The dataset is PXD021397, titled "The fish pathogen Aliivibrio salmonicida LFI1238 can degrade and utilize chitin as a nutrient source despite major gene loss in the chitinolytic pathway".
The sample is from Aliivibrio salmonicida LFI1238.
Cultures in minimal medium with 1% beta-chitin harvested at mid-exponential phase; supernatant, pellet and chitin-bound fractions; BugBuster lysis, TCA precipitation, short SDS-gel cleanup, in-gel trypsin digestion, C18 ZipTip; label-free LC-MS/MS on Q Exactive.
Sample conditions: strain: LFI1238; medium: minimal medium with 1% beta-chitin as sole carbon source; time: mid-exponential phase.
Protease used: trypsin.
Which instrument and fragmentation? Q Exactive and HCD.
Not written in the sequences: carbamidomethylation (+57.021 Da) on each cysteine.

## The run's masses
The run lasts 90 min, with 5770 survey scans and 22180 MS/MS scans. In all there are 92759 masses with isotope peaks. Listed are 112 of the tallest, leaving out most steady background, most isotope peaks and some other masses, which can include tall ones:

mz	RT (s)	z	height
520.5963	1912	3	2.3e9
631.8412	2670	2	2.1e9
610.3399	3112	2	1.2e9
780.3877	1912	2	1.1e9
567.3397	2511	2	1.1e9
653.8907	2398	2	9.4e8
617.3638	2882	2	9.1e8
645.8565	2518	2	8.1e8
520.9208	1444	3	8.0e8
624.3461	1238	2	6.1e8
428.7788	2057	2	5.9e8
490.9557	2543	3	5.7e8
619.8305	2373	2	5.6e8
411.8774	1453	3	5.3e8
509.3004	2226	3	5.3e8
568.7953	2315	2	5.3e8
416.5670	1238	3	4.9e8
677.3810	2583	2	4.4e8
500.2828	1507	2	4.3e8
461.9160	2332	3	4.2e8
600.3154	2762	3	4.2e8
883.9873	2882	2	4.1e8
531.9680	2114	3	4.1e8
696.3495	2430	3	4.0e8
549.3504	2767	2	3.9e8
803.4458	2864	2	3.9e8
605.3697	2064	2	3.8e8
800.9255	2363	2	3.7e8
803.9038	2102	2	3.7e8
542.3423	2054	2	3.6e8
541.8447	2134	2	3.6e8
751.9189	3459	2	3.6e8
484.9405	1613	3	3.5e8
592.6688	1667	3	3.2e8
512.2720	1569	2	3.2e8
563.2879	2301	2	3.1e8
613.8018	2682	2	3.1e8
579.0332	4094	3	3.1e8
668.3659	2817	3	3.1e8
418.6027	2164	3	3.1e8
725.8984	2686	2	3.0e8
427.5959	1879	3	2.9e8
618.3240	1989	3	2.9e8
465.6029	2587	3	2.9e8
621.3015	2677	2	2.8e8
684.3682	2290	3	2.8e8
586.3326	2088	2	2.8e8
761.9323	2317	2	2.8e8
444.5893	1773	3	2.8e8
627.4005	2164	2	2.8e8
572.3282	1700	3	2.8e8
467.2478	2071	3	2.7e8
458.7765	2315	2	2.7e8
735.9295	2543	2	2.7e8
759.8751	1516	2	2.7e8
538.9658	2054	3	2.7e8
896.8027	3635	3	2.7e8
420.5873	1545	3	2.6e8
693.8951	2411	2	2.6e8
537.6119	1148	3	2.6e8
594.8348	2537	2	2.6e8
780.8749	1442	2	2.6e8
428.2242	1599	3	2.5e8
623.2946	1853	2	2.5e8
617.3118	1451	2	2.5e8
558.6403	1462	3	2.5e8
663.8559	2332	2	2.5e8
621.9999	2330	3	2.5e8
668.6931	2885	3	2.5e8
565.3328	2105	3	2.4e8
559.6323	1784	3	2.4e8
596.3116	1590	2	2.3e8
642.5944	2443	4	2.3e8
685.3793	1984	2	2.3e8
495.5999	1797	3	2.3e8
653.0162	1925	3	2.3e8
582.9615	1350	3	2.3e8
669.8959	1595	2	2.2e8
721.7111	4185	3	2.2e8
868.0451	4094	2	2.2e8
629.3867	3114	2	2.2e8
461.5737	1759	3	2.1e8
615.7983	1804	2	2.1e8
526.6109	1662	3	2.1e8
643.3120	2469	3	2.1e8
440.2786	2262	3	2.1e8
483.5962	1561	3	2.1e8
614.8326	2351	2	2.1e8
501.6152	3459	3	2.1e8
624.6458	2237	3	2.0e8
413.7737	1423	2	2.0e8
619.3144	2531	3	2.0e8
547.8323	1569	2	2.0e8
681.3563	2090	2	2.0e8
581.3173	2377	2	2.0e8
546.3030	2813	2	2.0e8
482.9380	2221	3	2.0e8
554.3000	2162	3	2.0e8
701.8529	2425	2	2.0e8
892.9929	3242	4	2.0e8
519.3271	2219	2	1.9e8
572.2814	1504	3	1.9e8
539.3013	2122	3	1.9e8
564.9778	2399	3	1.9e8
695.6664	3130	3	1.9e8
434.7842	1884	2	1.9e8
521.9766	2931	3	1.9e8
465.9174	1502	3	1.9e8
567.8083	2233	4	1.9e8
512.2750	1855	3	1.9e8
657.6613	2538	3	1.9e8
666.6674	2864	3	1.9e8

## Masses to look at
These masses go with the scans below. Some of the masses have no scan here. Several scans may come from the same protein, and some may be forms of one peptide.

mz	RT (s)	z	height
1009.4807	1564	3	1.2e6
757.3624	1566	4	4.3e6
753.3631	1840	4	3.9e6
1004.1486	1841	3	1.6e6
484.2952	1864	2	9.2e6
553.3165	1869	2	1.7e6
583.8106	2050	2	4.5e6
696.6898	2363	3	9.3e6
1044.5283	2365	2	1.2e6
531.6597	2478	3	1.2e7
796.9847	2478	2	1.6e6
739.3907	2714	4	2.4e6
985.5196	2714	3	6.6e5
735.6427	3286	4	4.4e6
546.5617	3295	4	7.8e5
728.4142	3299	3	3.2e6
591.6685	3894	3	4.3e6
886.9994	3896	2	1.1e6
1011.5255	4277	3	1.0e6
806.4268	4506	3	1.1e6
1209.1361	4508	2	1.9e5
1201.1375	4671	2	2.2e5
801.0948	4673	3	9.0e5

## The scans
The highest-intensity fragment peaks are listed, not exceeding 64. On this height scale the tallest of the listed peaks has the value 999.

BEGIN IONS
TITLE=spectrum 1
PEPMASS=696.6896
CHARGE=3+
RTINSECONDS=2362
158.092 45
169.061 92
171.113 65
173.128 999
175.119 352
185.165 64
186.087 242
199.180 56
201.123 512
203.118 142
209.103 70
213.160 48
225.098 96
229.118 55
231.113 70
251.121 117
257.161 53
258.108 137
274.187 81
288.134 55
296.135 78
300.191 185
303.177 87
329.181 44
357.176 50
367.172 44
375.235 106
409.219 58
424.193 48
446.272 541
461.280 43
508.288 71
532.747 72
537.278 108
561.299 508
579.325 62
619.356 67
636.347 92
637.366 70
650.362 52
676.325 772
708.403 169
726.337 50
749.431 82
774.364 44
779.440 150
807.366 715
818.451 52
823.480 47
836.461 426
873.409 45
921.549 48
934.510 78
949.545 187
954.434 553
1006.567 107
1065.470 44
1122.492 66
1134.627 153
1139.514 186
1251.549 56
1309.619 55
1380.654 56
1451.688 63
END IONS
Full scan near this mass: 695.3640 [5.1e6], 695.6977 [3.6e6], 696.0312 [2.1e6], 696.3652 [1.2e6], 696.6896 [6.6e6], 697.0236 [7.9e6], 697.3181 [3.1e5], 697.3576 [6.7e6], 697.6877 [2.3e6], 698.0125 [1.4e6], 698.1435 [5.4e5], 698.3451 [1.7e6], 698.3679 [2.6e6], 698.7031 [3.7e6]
Match: SIVLSHAAGIGQFMDDATVR (confidence 0.99)
Source protein: Histidine ammonia-lyase (hutH, B6ERX8)
Matched peaks:
mz,ion
173.13,a2
676.33,y6
807.37,y7
954.43,y8
446.27,y4
201.12,b2
561.30,y5
836.46,b9
175.12,y1
186.09,int. GQ
949.55,b10
1139.51,y10
300.19,b3
708.40,b7
1134.63,b12
779.44,b8
1006.57,b11
375.24,y3
225.10,int. SH
274.19,y2
296.14,int. SHA
532.75,y9-H2O 2+
209.10,int. HA
637.37,b6
619.36,b6-H2O
1122.49,y10-NH3
171.11,int. GI
185.17,int. IV-CO
1451.69,y14
409.22,int. LSHA
1380.65,y13
1309.62,y12
257.16,y2-NH3
818.45,b9-H2O
213.16,int. IV
921.55,a10
158.09,y1-NH3
1065.47,y9-NH3
367.17,int. SHAA

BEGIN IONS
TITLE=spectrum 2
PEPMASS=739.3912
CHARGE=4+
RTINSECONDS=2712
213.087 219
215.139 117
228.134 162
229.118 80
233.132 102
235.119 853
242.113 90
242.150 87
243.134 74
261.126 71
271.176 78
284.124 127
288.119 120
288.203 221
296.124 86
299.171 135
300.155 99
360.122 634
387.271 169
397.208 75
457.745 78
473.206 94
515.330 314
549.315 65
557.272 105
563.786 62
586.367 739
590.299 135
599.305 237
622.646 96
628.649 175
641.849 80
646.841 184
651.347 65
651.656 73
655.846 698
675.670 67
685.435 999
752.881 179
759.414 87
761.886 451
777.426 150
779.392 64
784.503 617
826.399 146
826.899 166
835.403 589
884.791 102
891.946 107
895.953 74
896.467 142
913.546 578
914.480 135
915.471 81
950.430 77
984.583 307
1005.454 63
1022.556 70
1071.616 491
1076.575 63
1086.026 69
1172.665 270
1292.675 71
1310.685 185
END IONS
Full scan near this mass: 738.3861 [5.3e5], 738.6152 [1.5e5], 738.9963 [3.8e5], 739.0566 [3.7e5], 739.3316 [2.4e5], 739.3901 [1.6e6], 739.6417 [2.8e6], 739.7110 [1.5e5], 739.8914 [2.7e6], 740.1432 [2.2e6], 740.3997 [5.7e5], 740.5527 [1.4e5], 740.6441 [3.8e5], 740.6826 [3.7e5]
Match: HPTQLSLHPDALPDM(ox)ITSAEVVAQVIR (confidence 0.99)
Source protein: Histidine ammonia-lyase (hutH, B6ERX8)
Matched peaks:
mz,ion
685.44,y6
235.12,b2
586.37,y5
655.85,b12 2+
360.12,int. PDM(ox)
784.50,y7
835.40,b15 2+
913.55,y8
1071.62,y10
761.89,b14 2+
515.33,y4
984.58,y9
1172.67,y11
599.31,b11 2+
288.20,y2
213.09,int. PD
1310.69,b12
646.84,b12-H2O 2+
752.88,b14-H2O 2+
628.65,b17 3+
387.27,y3
826.90,b15-H2O 2+ isotope
228.13,int. QV
777.43,b7
826.40,b15-H2O 2+
896.47,b8-H2O
590.30,b11-H2O 2+
299.17,int. VAQ
914.48,b8
284.12,int. PDA
288.12,int. SAE
215.14,int. IT
891.95,b16 2+
557.27,b15 3+
233.13,int. M(ox)I-CO
300.16,int. DAL
473.21,int. LPDM(ox)
759.41,b7-H2O
242.15,int. QL
229.12,int. EV
271.18,y2-NH3
457.75,b8 2+
397.21,int. PDAL
261.13,int. M(ox)I
1292.68,b12-H2O
1086.03,b20 2+
563.79,b10 2+

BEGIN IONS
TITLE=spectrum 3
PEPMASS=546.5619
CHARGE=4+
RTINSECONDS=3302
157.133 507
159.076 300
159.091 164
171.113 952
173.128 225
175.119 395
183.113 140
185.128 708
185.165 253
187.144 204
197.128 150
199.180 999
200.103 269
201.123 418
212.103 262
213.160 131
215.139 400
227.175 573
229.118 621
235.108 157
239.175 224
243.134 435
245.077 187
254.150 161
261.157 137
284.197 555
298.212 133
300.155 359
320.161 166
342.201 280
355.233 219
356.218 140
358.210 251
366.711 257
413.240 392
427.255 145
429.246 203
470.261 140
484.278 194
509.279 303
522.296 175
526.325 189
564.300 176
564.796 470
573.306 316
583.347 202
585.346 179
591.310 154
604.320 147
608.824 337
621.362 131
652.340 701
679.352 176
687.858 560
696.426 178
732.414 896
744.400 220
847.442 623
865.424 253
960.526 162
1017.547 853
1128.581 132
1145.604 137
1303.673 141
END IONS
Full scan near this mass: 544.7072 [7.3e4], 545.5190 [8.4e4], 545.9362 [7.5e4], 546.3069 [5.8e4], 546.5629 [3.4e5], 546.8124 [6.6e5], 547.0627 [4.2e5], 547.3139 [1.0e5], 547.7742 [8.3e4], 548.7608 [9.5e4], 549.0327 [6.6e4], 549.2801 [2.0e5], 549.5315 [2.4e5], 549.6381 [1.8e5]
Match: GILAVELLASAQGLDFRAPNK (confidence 0.99)
Source protein: Histidine ammonia-lyase (hutH, B6ERX8)
Matched peaks:
mz,ion
199.18,int. IL-CO
171.11,b2
732.41,y6
1017.55,y9
185.13,int. LA
652.34,y12 2+
847.44,y7
229.12,int. VE
227.18,int. IL
687.86,y13 2+
284.20,b3
157.13,int. LA-CO
564.80,y10-NH3 2+
243.13,int. EL
201.12,int. VE-CO
215.14,int. EL-CO
413.24,int. LAVE
300.16,int. AVE
608.82,y11 2+
573.31,y10 2+
509.28,y9 2+
159.08,int. AS
342.20,int. VEL
200.10,int. AQ
212.10,int. PN
366.71,y6 2+
358.21,y3
744.40,y14 2+
355.23,b4
429.25,y4
583.35,b6
585.35,y5
696.43,b7
564.30,y10-H2O 2+
679.35,y13-NH3 2+
960.53,y8
427.26,int. ELLA
1303.67,y12
356.22,int. ELL
261.16,y2
1145.60,y10
298.21,int. ILA
1128.58,y10-NH3

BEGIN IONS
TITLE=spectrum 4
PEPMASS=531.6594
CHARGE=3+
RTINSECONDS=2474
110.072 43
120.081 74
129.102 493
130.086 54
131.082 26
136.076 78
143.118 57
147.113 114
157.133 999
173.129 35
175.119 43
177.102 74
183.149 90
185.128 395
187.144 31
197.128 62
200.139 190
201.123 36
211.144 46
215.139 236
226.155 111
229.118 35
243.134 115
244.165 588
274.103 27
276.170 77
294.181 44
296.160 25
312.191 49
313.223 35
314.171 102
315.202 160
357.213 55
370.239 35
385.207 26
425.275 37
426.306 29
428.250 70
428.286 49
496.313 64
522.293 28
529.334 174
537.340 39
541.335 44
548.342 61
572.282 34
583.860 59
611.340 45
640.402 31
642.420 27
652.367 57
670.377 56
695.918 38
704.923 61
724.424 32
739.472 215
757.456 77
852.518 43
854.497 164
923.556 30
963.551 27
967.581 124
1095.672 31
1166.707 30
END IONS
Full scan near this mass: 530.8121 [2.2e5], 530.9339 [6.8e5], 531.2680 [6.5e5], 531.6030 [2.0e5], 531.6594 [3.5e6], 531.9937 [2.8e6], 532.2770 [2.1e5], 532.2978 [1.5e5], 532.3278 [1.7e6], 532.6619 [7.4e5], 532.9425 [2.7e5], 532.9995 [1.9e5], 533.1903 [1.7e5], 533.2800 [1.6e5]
Match: ALEIAKLDPITLAPK (confidence 0.99)
Source protein: Histidine ammonia-lyase (hutH, B6ERX8)
Matched peaks:
mz,ion
157.13,a2
244.17,y2
129.10,y1-H2O
185.13,b2
215.14,int. IT
739.47,b7
200.14,int. AK
529.33,y5
854.50,b8
315.20,y3
967.58,y9
243.13,int. LE
147.11,y1
226.16,y2-H2O
314.17,b3
183.15,int. PI-CO
428.25,int. AKLD
496.31,int. PITLA
197.13,int. IT-H2O
548.34,y10 2+
704.92,y13 2+
583.86,y11 2+
357.21,int. KLD
130.09,y1-NH3
428.29,y4
312.19,int. PIT
211.14,int. PI
294.18,int. PIT-H2O
695.92,y13-H2O 2+
425.28,int. PITL
201.12,int. LD-CO
370.24,b7 2+
229.12,int. LD
313.22,int. IAK
187.14,int. IT-CO
640.40,y12 2+
1095.67,y10
1166.71,y11
426.31,int. IAKL
642.42,y6
296.16,b3-H2O

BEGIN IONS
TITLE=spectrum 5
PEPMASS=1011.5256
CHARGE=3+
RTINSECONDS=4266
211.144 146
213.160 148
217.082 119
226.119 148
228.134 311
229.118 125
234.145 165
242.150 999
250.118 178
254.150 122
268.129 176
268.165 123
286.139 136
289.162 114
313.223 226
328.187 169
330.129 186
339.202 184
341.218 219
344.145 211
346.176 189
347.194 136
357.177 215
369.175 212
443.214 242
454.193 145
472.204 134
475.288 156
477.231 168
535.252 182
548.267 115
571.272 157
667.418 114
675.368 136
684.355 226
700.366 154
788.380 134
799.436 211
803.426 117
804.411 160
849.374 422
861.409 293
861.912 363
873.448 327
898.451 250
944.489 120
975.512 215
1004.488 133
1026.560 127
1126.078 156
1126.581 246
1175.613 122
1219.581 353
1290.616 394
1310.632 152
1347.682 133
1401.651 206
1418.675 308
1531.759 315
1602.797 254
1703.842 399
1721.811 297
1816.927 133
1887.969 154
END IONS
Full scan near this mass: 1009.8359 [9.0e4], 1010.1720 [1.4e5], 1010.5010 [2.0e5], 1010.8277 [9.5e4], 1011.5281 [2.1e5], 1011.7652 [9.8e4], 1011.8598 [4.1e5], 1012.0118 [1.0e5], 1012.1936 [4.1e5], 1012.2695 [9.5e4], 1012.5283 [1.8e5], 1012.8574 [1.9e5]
Match: LPPFLVDNGGVNSGFMIAQVTAAALASENK isolated at M+1 (confidence 0.55)
Source protein: Histidine ammonia-lyase (hutH, B6ERX8), if the peptide is right
Matched peaks:
mz,ion
975.51,y10
477.23,y4
211.14,b2
803.43,y8
548.27,y5
667.42,b6

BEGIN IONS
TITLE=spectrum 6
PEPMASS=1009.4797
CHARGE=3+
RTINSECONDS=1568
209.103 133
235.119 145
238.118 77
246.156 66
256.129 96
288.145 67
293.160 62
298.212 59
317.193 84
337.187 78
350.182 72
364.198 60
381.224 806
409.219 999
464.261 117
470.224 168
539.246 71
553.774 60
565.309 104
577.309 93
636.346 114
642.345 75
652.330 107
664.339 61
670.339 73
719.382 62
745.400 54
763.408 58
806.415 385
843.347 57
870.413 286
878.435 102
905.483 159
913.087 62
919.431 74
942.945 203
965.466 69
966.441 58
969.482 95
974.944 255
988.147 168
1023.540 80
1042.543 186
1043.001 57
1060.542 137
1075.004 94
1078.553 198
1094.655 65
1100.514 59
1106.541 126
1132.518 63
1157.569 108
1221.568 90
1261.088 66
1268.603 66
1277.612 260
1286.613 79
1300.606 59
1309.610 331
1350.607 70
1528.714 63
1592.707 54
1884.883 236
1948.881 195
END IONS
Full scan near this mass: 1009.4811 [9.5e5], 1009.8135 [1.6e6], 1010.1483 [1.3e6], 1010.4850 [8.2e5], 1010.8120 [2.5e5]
Match: SLAHPASVDSLPTSANQEDHVSM(ox)ATFAAR (confidence 0.99)
Source protein: Histidine ammonia-lyase (hutH, B6ERX8)
Matched peaks:
mz,ion
409.22,b4
381.22,a4
806.42,y8-CH4SO
1309.61,y25 2+
870.41,y8
1277.61,y25-CH4SO 2+
974.94,y18 2+
1884.88,y18-CH4SO
942.95,y18-CH4SO 2+
1078.55,b11
1948.88,y18
1042.54,y10-CH4SO
470.22,int. PASVD
988.15,precursor-CH4SO 3+
905.48,y9-CH4SO
235.12,int. HP
1060.54,b11-H2O
209.10,int. AH
1106.54,y10
464.26,y4
636.35,y6
1157.57,y11-CH4SO
565.31,y5
878.44,b9
256.13,int. PAS
969.48,y9
1075.00,y20 2+
577.31,b6
1221.57,y11
317.19,y3
1286.61,y12-CH4SO
238.12,int. PAS-H2O
1350.61,y12
965.47,b10
1261.09,y24 2+
246.16,y2
1132.52,y21 2+
1528.71,y14-CH4SO
719.38,y7-CH4SO
664.34,b7
553.77,y10 2+
1100.51,y21-CH4SO 2+
1300.61,y25-H2O 2+
763.41,b8
1043.00,y20-CH4SO 2+
745.40,b8-H2O
1592.71,y14

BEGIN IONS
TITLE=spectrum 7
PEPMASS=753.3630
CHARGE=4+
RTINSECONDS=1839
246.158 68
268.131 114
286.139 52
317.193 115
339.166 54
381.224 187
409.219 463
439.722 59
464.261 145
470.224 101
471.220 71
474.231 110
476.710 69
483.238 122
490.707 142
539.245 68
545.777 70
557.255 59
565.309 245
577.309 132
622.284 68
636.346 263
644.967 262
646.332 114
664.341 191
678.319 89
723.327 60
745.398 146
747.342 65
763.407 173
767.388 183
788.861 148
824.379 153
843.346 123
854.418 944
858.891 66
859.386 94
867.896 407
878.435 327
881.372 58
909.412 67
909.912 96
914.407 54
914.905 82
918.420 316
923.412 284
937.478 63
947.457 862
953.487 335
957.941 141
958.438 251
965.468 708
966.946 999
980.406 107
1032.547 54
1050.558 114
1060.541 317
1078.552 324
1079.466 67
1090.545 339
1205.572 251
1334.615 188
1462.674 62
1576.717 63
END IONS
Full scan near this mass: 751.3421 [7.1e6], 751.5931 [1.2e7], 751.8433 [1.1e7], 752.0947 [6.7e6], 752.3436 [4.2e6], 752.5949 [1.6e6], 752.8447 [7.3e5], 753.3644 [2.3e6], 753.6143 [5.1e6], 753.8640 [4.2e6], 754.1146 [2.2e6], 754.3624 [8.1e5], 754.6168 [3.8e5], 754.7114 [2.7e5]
Relative to scan 6, this peptide measures about 15.99 Da lighter. The peaks in common include scan 6's b9, b10, b11, y2, y3, y4, y5 and y6. Shifted by that mass, divided by the ion's charge: scan 6's y8 to 854.42, y9 to 953.49, y10 to 1090.55, y10 2+ to 545.78, y11 to 1205.57.
Match: SLAHPASVDSLPTSANQEDHVSMATFAAR (confidence 0.99)
Source protein: Histidine ammonia-lyase (hutH, B6ERX8)
Matched peaks:
mz,ion
966.95,y18 2+
854.42,y8
947.46,b10-H2O
965.47,b10
409.22,b4
867.90,y16 2+
1090.55,y10
953.49,y9
878.44,b9
1078.55,b11
1060.54,b11-H2O
918.42,y17 2+
636.35,y6
644.97,y18 3+
958.44,y18-NH3 2+
1205.57,y11
565.31,y5
664.34,b7
1334.62,y12
381.22,a4
767.39,y7
763.41,b8
824.38,y15 2+
788.86,y14 2+
745.40,b8-H2O
464.26,y4
957.94,y18-H2O 2+
577.31,b6
483.24,b10 2+
317.19,y3
646.33,b7-H2O
268.13,int. PTS-H2O
1050.56,a11
474.23,b10-H2O 2+
470.22,int. PASVD
909.91,y17-NH3 2+
859.39,y16-NH3 2+
471.22,int. PTSAN
545.78,y10 2+
246.16,y2
909.41,y17-H2O 2+
858.89,y16-H2O 2+
937.48,a10
1576.72,y14
1462.67,y13
723.33,y13-NH3 2+
557.26,int. PASVDS
439.72,b9 2+
286.14,int. PTS

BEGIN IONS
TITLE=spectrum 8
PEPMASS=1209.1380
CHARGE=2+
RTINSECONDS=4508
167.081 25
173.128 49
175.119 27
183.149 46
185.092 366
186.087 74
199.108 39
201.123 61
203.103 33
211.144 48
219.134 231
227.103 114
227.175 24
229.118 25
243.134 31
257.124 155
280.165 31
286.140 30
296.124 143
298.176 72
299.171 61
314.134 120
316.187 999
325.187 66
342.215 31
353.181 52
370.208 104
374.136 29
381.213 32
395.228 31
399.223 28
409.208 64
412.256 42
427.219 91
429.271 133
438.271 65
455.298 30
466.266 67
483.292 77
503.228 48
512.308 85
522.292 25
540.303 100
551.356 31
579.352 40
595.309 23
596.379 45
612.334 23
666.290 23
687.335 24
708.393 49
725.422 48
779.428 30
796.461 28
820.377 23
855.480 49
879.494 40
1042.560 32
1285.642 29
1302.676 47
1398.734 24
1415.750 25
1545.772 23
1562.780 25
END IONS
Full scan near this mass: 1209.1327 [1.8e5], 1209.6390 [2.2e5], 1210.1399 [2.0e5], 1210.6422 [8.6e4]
Match: ANALLLEATYNQLM(ox)PESLLPSI (confidence 0.95)
Source protein: Histidine ammonia-lyase (hutH, B6ERX8)
Matched peaks:
mz,ion
316.19,y3
185.09,int. PS
219.13,y2
257.12,b3
296.12,int. PES-H2O
429.27,y4
314.13,int. PES
227.10,int. PE
370.21,b4
540.30,int. PESLL
427.22,int. PESL
483.29,b5
186.09,b2
298.18,y3-H2O
466.27,b5-NH3
299.17,int. NAL
201.12,y2-H2O
353.18,b4-NH3
855.48,y8
708.39,b7-NH3
211.14,int. LP
503.23,int. NQLM(ox)
725.42,b7
1302.68,b12
183.15,int. LP-CO
596.38,b6
412.26,int. NALL
879.49,b9-H2O
579.35,b6-NH3
199.11,int. PE-CO
1042.56,b10-H2O
243.13,int. LE
342.22,a4
455.30,a5
779.43,b8-NH3
1285.64,b12-NH3
374.14,int. M(ox)PE
796.46,b8
167.08,int. PS-H2O
1415.75,b13
1562.78,b14
1398.73,b13-NH3
227.18,int. LL
1545.77,b14-NH3

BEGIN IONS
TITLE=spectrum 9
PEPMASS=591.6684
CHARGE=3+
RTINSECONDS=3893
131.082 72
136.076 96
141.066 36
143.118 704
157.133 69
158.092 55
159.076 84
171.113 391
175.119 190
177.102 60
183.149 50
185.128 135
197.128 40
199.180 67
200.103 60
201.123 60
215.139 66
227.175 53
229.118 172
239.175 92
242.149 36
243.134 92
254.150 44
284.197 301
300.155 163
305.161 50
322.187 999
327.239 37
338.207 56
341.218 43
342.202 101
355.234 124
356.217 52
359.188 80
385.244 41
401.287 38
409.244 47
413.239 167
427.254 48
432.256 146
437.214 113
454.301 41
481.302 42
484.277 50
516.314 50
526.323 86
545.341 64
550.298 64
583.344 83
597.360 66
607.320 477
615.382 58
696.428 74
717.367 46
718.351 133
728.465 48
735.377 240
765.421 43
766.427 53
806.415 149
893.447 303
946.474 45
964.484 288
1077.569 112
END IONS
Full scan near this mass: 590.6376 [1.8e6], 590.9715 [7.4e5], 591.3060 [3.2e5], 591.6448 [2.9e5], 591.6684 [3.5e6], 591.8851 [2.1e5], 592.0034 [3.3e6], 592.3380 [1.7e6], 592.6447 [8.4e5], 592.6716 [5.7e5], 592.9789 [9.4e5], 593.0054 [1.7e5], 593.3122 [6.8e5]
Compared with scan 3, this peptide measures about 410.24 Da lighter. Recurring here: that scan's b2, b3, b4, b6 and b7. Shifted by that mass: scan 3's y6 to 322.19 (y2 here), y7 to 437.21 (y3 here), y8 to 550.30 (y4 here), y9 to 607.32 (y5 here), y10 to 735.38 (y6 here).
Match: GILAVELLASAQGLDFR (confidence 0.99)
Source protein: Histidine ammonia-lyase (hutH, B6ERX8)
Matched peaks:
mz,ion
322.19,y2
143.12,a2
607.32,y5
171.11,b2
893.45,y8
284.20,b3
964.48,y9
735.38,y6
175.12,y1
229.12,int. VE
413.24,int. LAVE
806.42,y7
185.13,int. LA
718.35,y6-NH3
355.23,b4
437.21,y3
1077.57,y10
342.20,int. VEL
243.13,int. EL
159.08,int. AS
583.34,b6
359.19,y6-H2O 2+
696.43,b7
131.08,int. AS-CO
157.13,int. LA-CO
199.18,int. IL-CO
215.14,int. EL-CO
550.30,y4
201.12,int. VE-CO
200.10,int. AQ
338.21,int. ELL-H2O
158.09,y1-NH3
227.18,int. IL
356.22,int. ELL
305.16,y2-NH3
427.25,int. ELLA
717.37,y6-H2O
946.47,y9-H2O
454.30,b5
385.24,int. LLAS
327.24,a4
141.07,int. AS-H2O
Probably co-isolated: ADIPLSEMFGYIGSLR (3+, m/z 590.30): b3 300.16, y4 432.26, y5 545.34, y7 765.42

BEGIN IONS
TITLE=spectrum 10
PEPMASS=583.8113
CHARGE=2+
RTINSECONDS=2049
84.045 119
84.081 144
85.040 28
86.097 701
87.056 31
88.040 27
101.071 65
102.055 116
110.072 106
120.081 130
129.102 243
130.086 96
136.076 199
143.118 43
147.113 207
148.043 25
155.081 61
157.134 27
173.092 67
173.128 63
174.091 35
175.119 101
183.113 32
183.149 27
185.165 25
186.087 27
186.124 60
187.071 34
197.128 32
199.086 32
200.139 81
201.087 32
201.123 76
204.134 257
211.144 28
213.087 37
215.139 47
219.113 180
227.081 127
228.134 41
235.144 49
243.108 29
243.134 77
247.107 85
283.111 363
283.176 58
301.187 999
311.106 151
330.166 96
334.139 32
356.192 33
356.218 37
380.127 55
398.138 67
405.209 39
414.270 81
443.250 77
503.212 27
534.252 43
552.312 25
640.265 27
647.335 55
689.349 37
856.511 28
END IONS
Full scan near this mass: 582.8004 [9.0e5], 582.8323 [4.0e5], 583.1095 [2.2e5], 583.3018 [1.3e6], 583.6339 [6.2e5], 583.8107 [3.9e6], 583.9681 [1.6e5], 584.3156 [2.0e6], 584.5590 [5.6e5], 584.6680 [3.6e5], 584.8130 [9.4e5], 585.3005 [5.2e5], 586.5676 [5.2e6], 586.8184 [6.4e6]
Match: M(ox)YSLEIIPGK (confidence 0.99)
Source protein: Histidine ammonia-lyase (hutH, B6ERX8)
Matched peaks:
mz,ion
301.19,y3
86.10,imm L/I
283.11,a2
204.13,y2
129.10,y1-H2O
147.11,y1
136.08,imm Y
311.11,b2
84.08,imm K-NH3
84.05,imm E-H2O
102.06,imm E
130.09,y1-NH3
330.17,int. SLE
247.11,b2-CH4SO
414.27,y4
243.13,int. LE
443.25,int. SLEI
201.12,int. SL
398.14,b3
173.13,int. SL-CO
155.08,int. PG
186.12,y2-H2O
283.18,y3-H2O
380.13,b3-H2O
215.14,int. LE-CO
689.35,b6-CH4SO
356.22,int. LEI
183.11,int. SL-H2O
334.14,b3-CH4SO
211.14,int. IP
856.51,y8
640.27,b5
183.15,int. IP-CO

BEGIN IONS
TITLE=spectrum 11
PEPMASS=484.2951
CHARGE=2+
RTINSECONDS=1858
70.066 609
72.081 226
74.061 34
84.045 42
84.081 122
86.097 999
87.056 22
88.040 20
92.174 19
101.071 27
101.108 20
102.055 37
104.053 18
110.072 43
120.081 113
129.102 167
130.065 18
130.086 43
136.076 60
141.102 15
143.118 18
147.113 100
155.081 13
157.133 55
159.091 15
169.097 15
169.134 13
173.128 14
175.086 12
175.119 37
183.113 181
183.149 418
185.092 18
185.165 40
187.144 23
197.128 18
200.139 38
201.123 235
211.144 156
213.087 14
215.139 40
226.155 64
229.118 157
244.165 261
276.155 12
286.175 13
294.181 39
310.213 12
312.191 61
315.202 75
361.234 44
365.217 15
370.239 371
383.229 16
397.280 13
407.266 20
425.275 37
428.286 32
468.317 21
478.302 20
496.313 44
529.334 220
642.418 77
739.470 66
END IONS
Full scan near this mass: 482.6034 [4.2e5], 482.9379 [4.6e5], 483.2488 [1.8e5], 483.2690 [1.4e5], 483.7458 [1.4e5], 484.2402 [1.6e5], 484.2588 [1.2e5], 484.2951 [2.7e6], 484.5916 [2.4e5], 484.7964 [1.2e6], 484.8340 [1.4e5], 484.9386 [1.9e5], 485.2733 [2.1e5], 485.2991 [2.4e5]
Compared with scan 4, this peptide measures about 625.38 Da lighter. The peaks in common include that scan's y1, y2, y3, y4, y5 and y6. Shifted by that mass: that scan's b8 to 229.12 (b2 here).
Match: LDPITLAPK (confidence 0.99)
Source protein: Histidine ammonia-lyase (hutH, B6ERX8)
Matched peaks:
mz,ion
86.10,imm L/I
70.07,imm P
183.15,int. PI-CO
370.24,y7 2+
244.17,y2
201.12,a2
529.33,y5
129.10,y1-H2O
229.12,b2
211.14,int. PI
84.08,imm K-NH3
147.11,y1
642.42,y6
315.20,y3
739.47,y7
226.16,y2-H2O
312.19,int. PIT
496.31,int. PITLA
361.23,y7-H2O 2+
130.09,y1-NH3
215.14,int. IT
294.18,int. PIT-H2O
425.28,int. PITL
74.06,imm T
428.29,y4
187.14,int. IT-CO
101.11,imm K
88.04,imm D
185.09,int. DP-CO
197.13,int. IT-H2O
383.23,int. TLAP
169.10,int. AP
141.10,int. AP-CO
213.09,int. DP
286.18,int. TLA

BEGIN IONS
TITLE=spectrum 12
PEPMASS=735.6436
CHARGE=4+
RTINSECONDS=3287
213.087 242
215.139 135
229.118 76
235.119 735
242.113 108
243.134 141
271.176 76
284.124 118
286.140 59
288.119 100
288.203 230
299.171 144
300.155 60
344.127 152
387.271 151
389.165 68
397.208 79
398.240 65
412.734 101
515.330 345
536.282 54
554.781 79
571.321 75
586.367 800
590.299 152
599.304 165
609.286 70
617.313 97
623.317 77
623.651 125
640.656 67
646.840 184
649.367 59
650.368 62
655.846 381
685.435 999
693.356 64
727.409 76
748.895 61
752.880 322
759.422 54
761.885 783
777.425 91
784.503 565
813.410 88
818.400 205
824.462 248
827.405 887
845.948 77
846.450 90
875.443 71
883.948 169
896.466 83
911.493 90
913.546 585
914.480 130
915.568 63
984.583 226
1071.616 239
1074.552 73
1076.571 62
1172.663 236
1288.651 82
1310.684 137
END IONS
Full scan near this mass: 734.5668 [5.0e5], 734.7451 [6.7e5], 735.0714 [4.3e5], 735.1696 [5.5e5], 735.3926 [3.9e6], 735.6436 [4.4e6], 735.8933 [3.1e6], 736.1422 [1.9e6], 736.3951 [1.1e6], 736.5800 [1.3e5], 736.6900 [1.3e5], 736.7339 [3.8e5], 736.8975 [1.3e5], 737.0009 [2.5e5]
Match: HPTQLSLHPDALPDMITSAEVVAQVIR isolated at M+1 (confidence 0.99)
Source protein: Histidine ammonia-lyase (hutH, B6ERX8)
Matched peaks:
mz,ion
685.44,y6
827.41,b15 2+
586.37,y5
761.89,b14 2+
235.12,b2
913.55,y8
784.50,y7
655.85,b12 2+
515.33,y4
752.88,b14-H2O 2+
213.09,int. PD
1071.62,y10
1172.66,y11
288.20,y2
984.58,y9
818.40,b15-H2O 2+
646.84,b12-H2O 2+
883.95,b16 2+
599.30,b11 2+
590.30,b11-H2O 2+
344.13,int. PDM
387.27,y3
299.17,int. VAQ
1310.68,b12
215.14,int. IT
914.48,b8
623.65,b17 3+ isotope
284.12,int. PDA
288.12,int. SAE
777.43,b7
896.47,b8-H2O
397.21,int. PDAL
554.78,b10-H2O 2+
623.32,b17 3+
229.12,int. EV
271.18,y2-NH3
609.29,int. PDALPD
389.17,int. TSAE
398.24,int. VVAQ
300.16,int. DAL

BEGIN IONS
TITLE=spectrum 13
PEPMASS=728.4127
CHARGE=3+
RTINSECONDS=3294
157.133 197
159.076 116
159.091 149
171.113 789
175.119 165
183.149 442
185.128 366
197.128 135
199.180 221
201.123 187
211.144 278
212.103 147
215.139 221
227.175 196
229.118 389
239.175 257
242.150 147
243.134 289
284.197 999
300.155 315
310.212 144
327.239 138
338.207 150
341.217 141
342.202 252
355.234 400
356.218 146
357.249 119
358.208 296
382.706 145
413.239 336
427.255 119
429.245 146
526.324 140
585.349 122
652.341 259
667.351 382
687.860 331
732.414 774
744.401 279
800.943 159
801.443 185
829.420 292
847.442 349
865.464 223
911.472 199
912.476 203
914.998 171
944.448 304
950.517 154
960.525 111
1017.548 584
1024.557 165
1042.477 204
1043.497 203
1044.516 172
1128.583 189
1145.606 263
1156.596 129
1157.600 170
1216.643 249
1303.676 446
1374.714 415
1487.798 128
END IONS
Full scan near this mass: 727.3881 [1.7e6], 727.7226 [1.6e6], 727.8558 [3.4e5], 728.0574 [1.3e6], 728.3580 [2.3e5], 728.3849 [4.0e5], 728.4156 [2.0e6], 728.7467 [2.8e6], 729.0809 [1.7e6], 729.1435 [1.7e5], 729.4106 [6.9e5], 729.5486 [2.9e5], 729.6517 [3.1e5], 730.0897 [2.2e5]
Same neutral mass as scan 3, at another charge and at about the same time. The peaks in common include that scan's y7, y8, y9, y10, y12, y12 2+, y13 2+ and y14 2+.
Match: GILAVELLASAQGLDFRAPNK (confidence 0.99)
Source protein: Histidine ammonia-lyase (hutH, B6ERX8)
Matched peaks:
mz,ion
284.20,b3
171.11,b2
732.41,y6
1017.55,y9
1303.68,y12
1374.71,y13
355.23,b4
229.12,int. VE
185.13,int. LA
847.44,y7
413.24,int. LAVE
687.86,y13 2+
300.16,int. AVE
358.21,y3
243.13,int. EL
744.40,y14 2+
1145.61,y10
652.34,y12 2+
342.20,int. VEL
1216.64,y11
865.46,y16 2+
215.14,int. EL-CO
199.18,int. IL-CO
157.13,int. LA-CO
227.18,int. IL
1128.58,y10-NH3
201.12,int. VE-CO
801.44,y15 2+ isotope
915.00,y17 2+
800.94,y15 2+
950.52,y18 2+
338.21,int. ELL-H2O
212.10,int. PN
356.22,int. ELL
429.25,y4
327.24,a4
1487.80,y14
585.35,y5
427.26,int. ELLA
159.08,int. AS
960.53,y8

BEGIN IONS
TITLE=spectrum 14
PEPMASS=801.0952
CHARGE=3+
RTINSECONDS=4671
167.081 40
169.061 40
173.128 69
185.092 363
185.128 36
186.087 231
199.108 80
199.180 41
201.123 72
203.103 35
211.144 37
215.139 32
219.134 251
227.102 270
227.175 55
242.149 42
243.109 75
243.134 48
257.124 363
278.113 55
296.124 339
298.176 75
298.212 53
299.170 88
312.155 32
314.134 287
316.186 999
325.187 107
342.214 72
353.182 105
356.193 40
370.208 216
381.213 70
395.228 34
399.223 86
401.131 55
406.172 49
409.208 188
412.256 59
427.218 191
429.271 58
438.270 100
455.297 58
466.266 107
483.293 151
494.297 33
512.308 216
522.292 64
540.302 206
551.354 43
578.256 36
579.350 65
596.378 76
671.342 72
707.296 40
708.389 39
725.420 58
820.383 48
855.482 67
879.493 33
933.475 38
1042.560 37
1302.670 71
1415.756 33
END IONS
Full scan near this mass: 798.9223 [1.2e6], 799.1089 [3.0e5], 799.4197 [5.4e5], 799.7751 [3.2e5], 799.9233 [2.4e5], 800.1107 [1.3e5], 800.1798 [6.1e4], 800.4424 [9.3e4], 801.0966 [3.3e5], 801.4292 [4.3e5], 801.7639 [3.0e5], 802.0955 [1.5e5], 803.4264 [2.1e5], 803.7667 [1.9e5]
Compared with scan 8, the neutral mass is about 16.00 Da lighter. Recurring here: that scan's b6, b7, b12, b13, y2, y3, y4 and y8.
Match: ANALLLEATYNQLMPESLLPSI (confidence 0.99)
Source protein: Histidine ammonia-lyase (hutH, B6ERX8)
Matched peaks:
mz,ion
316.19,y3
185.09,int. PS
257.12,b3
296.12,int. PES-H2O
314.13,int. PES
227.10,int. PE
219.13,y2
186.09,b2
370.21,b4
540.30,int. PESLL
427.22,int. PESL
483.29,b5
466.27,b5-NH3
353.18,b4-NH3
299.17,int. NAL
199.11,int. PE-CO
596.38,b6
298.18,y3-H2O
243.11,int. NQ
342.21,a4
201.12,y2-H2O
1302.67,b12
855.48,y8
579.35,b6-NH3
412.26,int. NALL
429.27,y4
455.30,a5
725.42,b7
278.11,int. YN
227.18,int. LL
298.21,int. ALL
406.17,int. YNQ
243.13,int. LE
242.15,int. QL
199.18,int. LL-CO
169.06,b2-NH3
356.19,int. NQL
167.08,int. PS-H2O
708.39,b7-NH3
211.14,int. LP
1042.56,b10-H2O
185.13,int. AL
1415.76,b13
879.49,b9-H2O
215.14,int. LE-CO

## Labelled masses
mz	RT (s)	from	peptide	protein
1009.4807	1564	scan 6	SLAHPASVDSLPTSANQEDHVSM(ox)ATFAAR	hutH
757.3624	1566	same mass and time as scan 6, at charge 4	SLAHPASVDSLPTSANQEDHVSM(ox)ATFAAR	hutH
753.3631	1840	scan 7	SLAHPASVDSLPTSANQEDHVSMATFAAR	hutH
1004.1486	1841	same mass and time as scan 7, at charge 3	SLAHPASVDSLPTSANQEDHVSMATFAAR	hutH
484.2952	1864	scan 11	LDPITLAPK	hutH
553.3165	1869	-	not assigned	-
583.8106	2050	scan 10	M(ox)YSLEIIPGK	hutH
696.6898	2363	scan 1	SIVLSHAAGIGQFMDDATVR	hutH
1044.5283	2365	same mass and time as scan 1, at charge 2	SIVLSHAAGIGQFMDDATVR	hutH
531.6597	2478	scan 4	ALEIAKLDPITLAPK	hutH
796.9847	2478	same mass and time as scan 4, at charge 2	ALEIAKLDPITLAPK	hutH
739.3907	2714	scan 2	HPTQLSLHPDALPDM(ox)ITSAEVVAQVIR	hutH
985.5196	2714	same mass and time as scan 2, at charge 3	HPTQLSLHPDALPDM(ox)ITSAEVVAQVIR	hutH
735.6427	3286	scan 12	HPTQLSLHPDALPDMITSAEVVAQVIR isolated at M+1	hutH
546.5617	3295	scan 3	GILAVELLASAQGLDFRAPNK	hutH
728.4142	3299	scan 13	GILAVELLASAQGLDFRAPNK	hutH
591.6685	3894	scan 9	GILAVELLASAQGLDFR	hutH
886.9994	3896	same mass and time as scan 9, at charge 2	GILAVELLASAQGLDFR	hutH
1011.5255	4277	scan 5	LPPFLVDNGGVNSGFMIAQVTAAALASENK isolated at M+1 (uncertain)	hutH, if the peptide is right
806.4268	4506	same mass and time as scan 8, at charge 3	ANALLLEATYNQLM(ox)PESLLPSI	hutH
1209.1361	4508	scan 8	ANALLLEATYNQLM(ox)PESLLPSI	hutH
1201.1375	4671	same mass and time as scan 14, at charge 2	ANALLLEATYNQLMPESLLPSI	hutH
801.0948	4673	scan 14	ANALLLEATYNQLMPESLLPSI	hutH

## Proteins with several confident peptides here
- Scans 1, 2, 3, 4, 6, 7, 8, 9, 10, 11, 12, 13 and 14: 9 peptides of Histidine ammonia-lyase (hutH, B6ERX8). These scans cover residues 1-10, 22-48, 79-98, 175-189, 398-426, 437-457 and 489-510 of its 510 residues. Scan 5 may belong here too.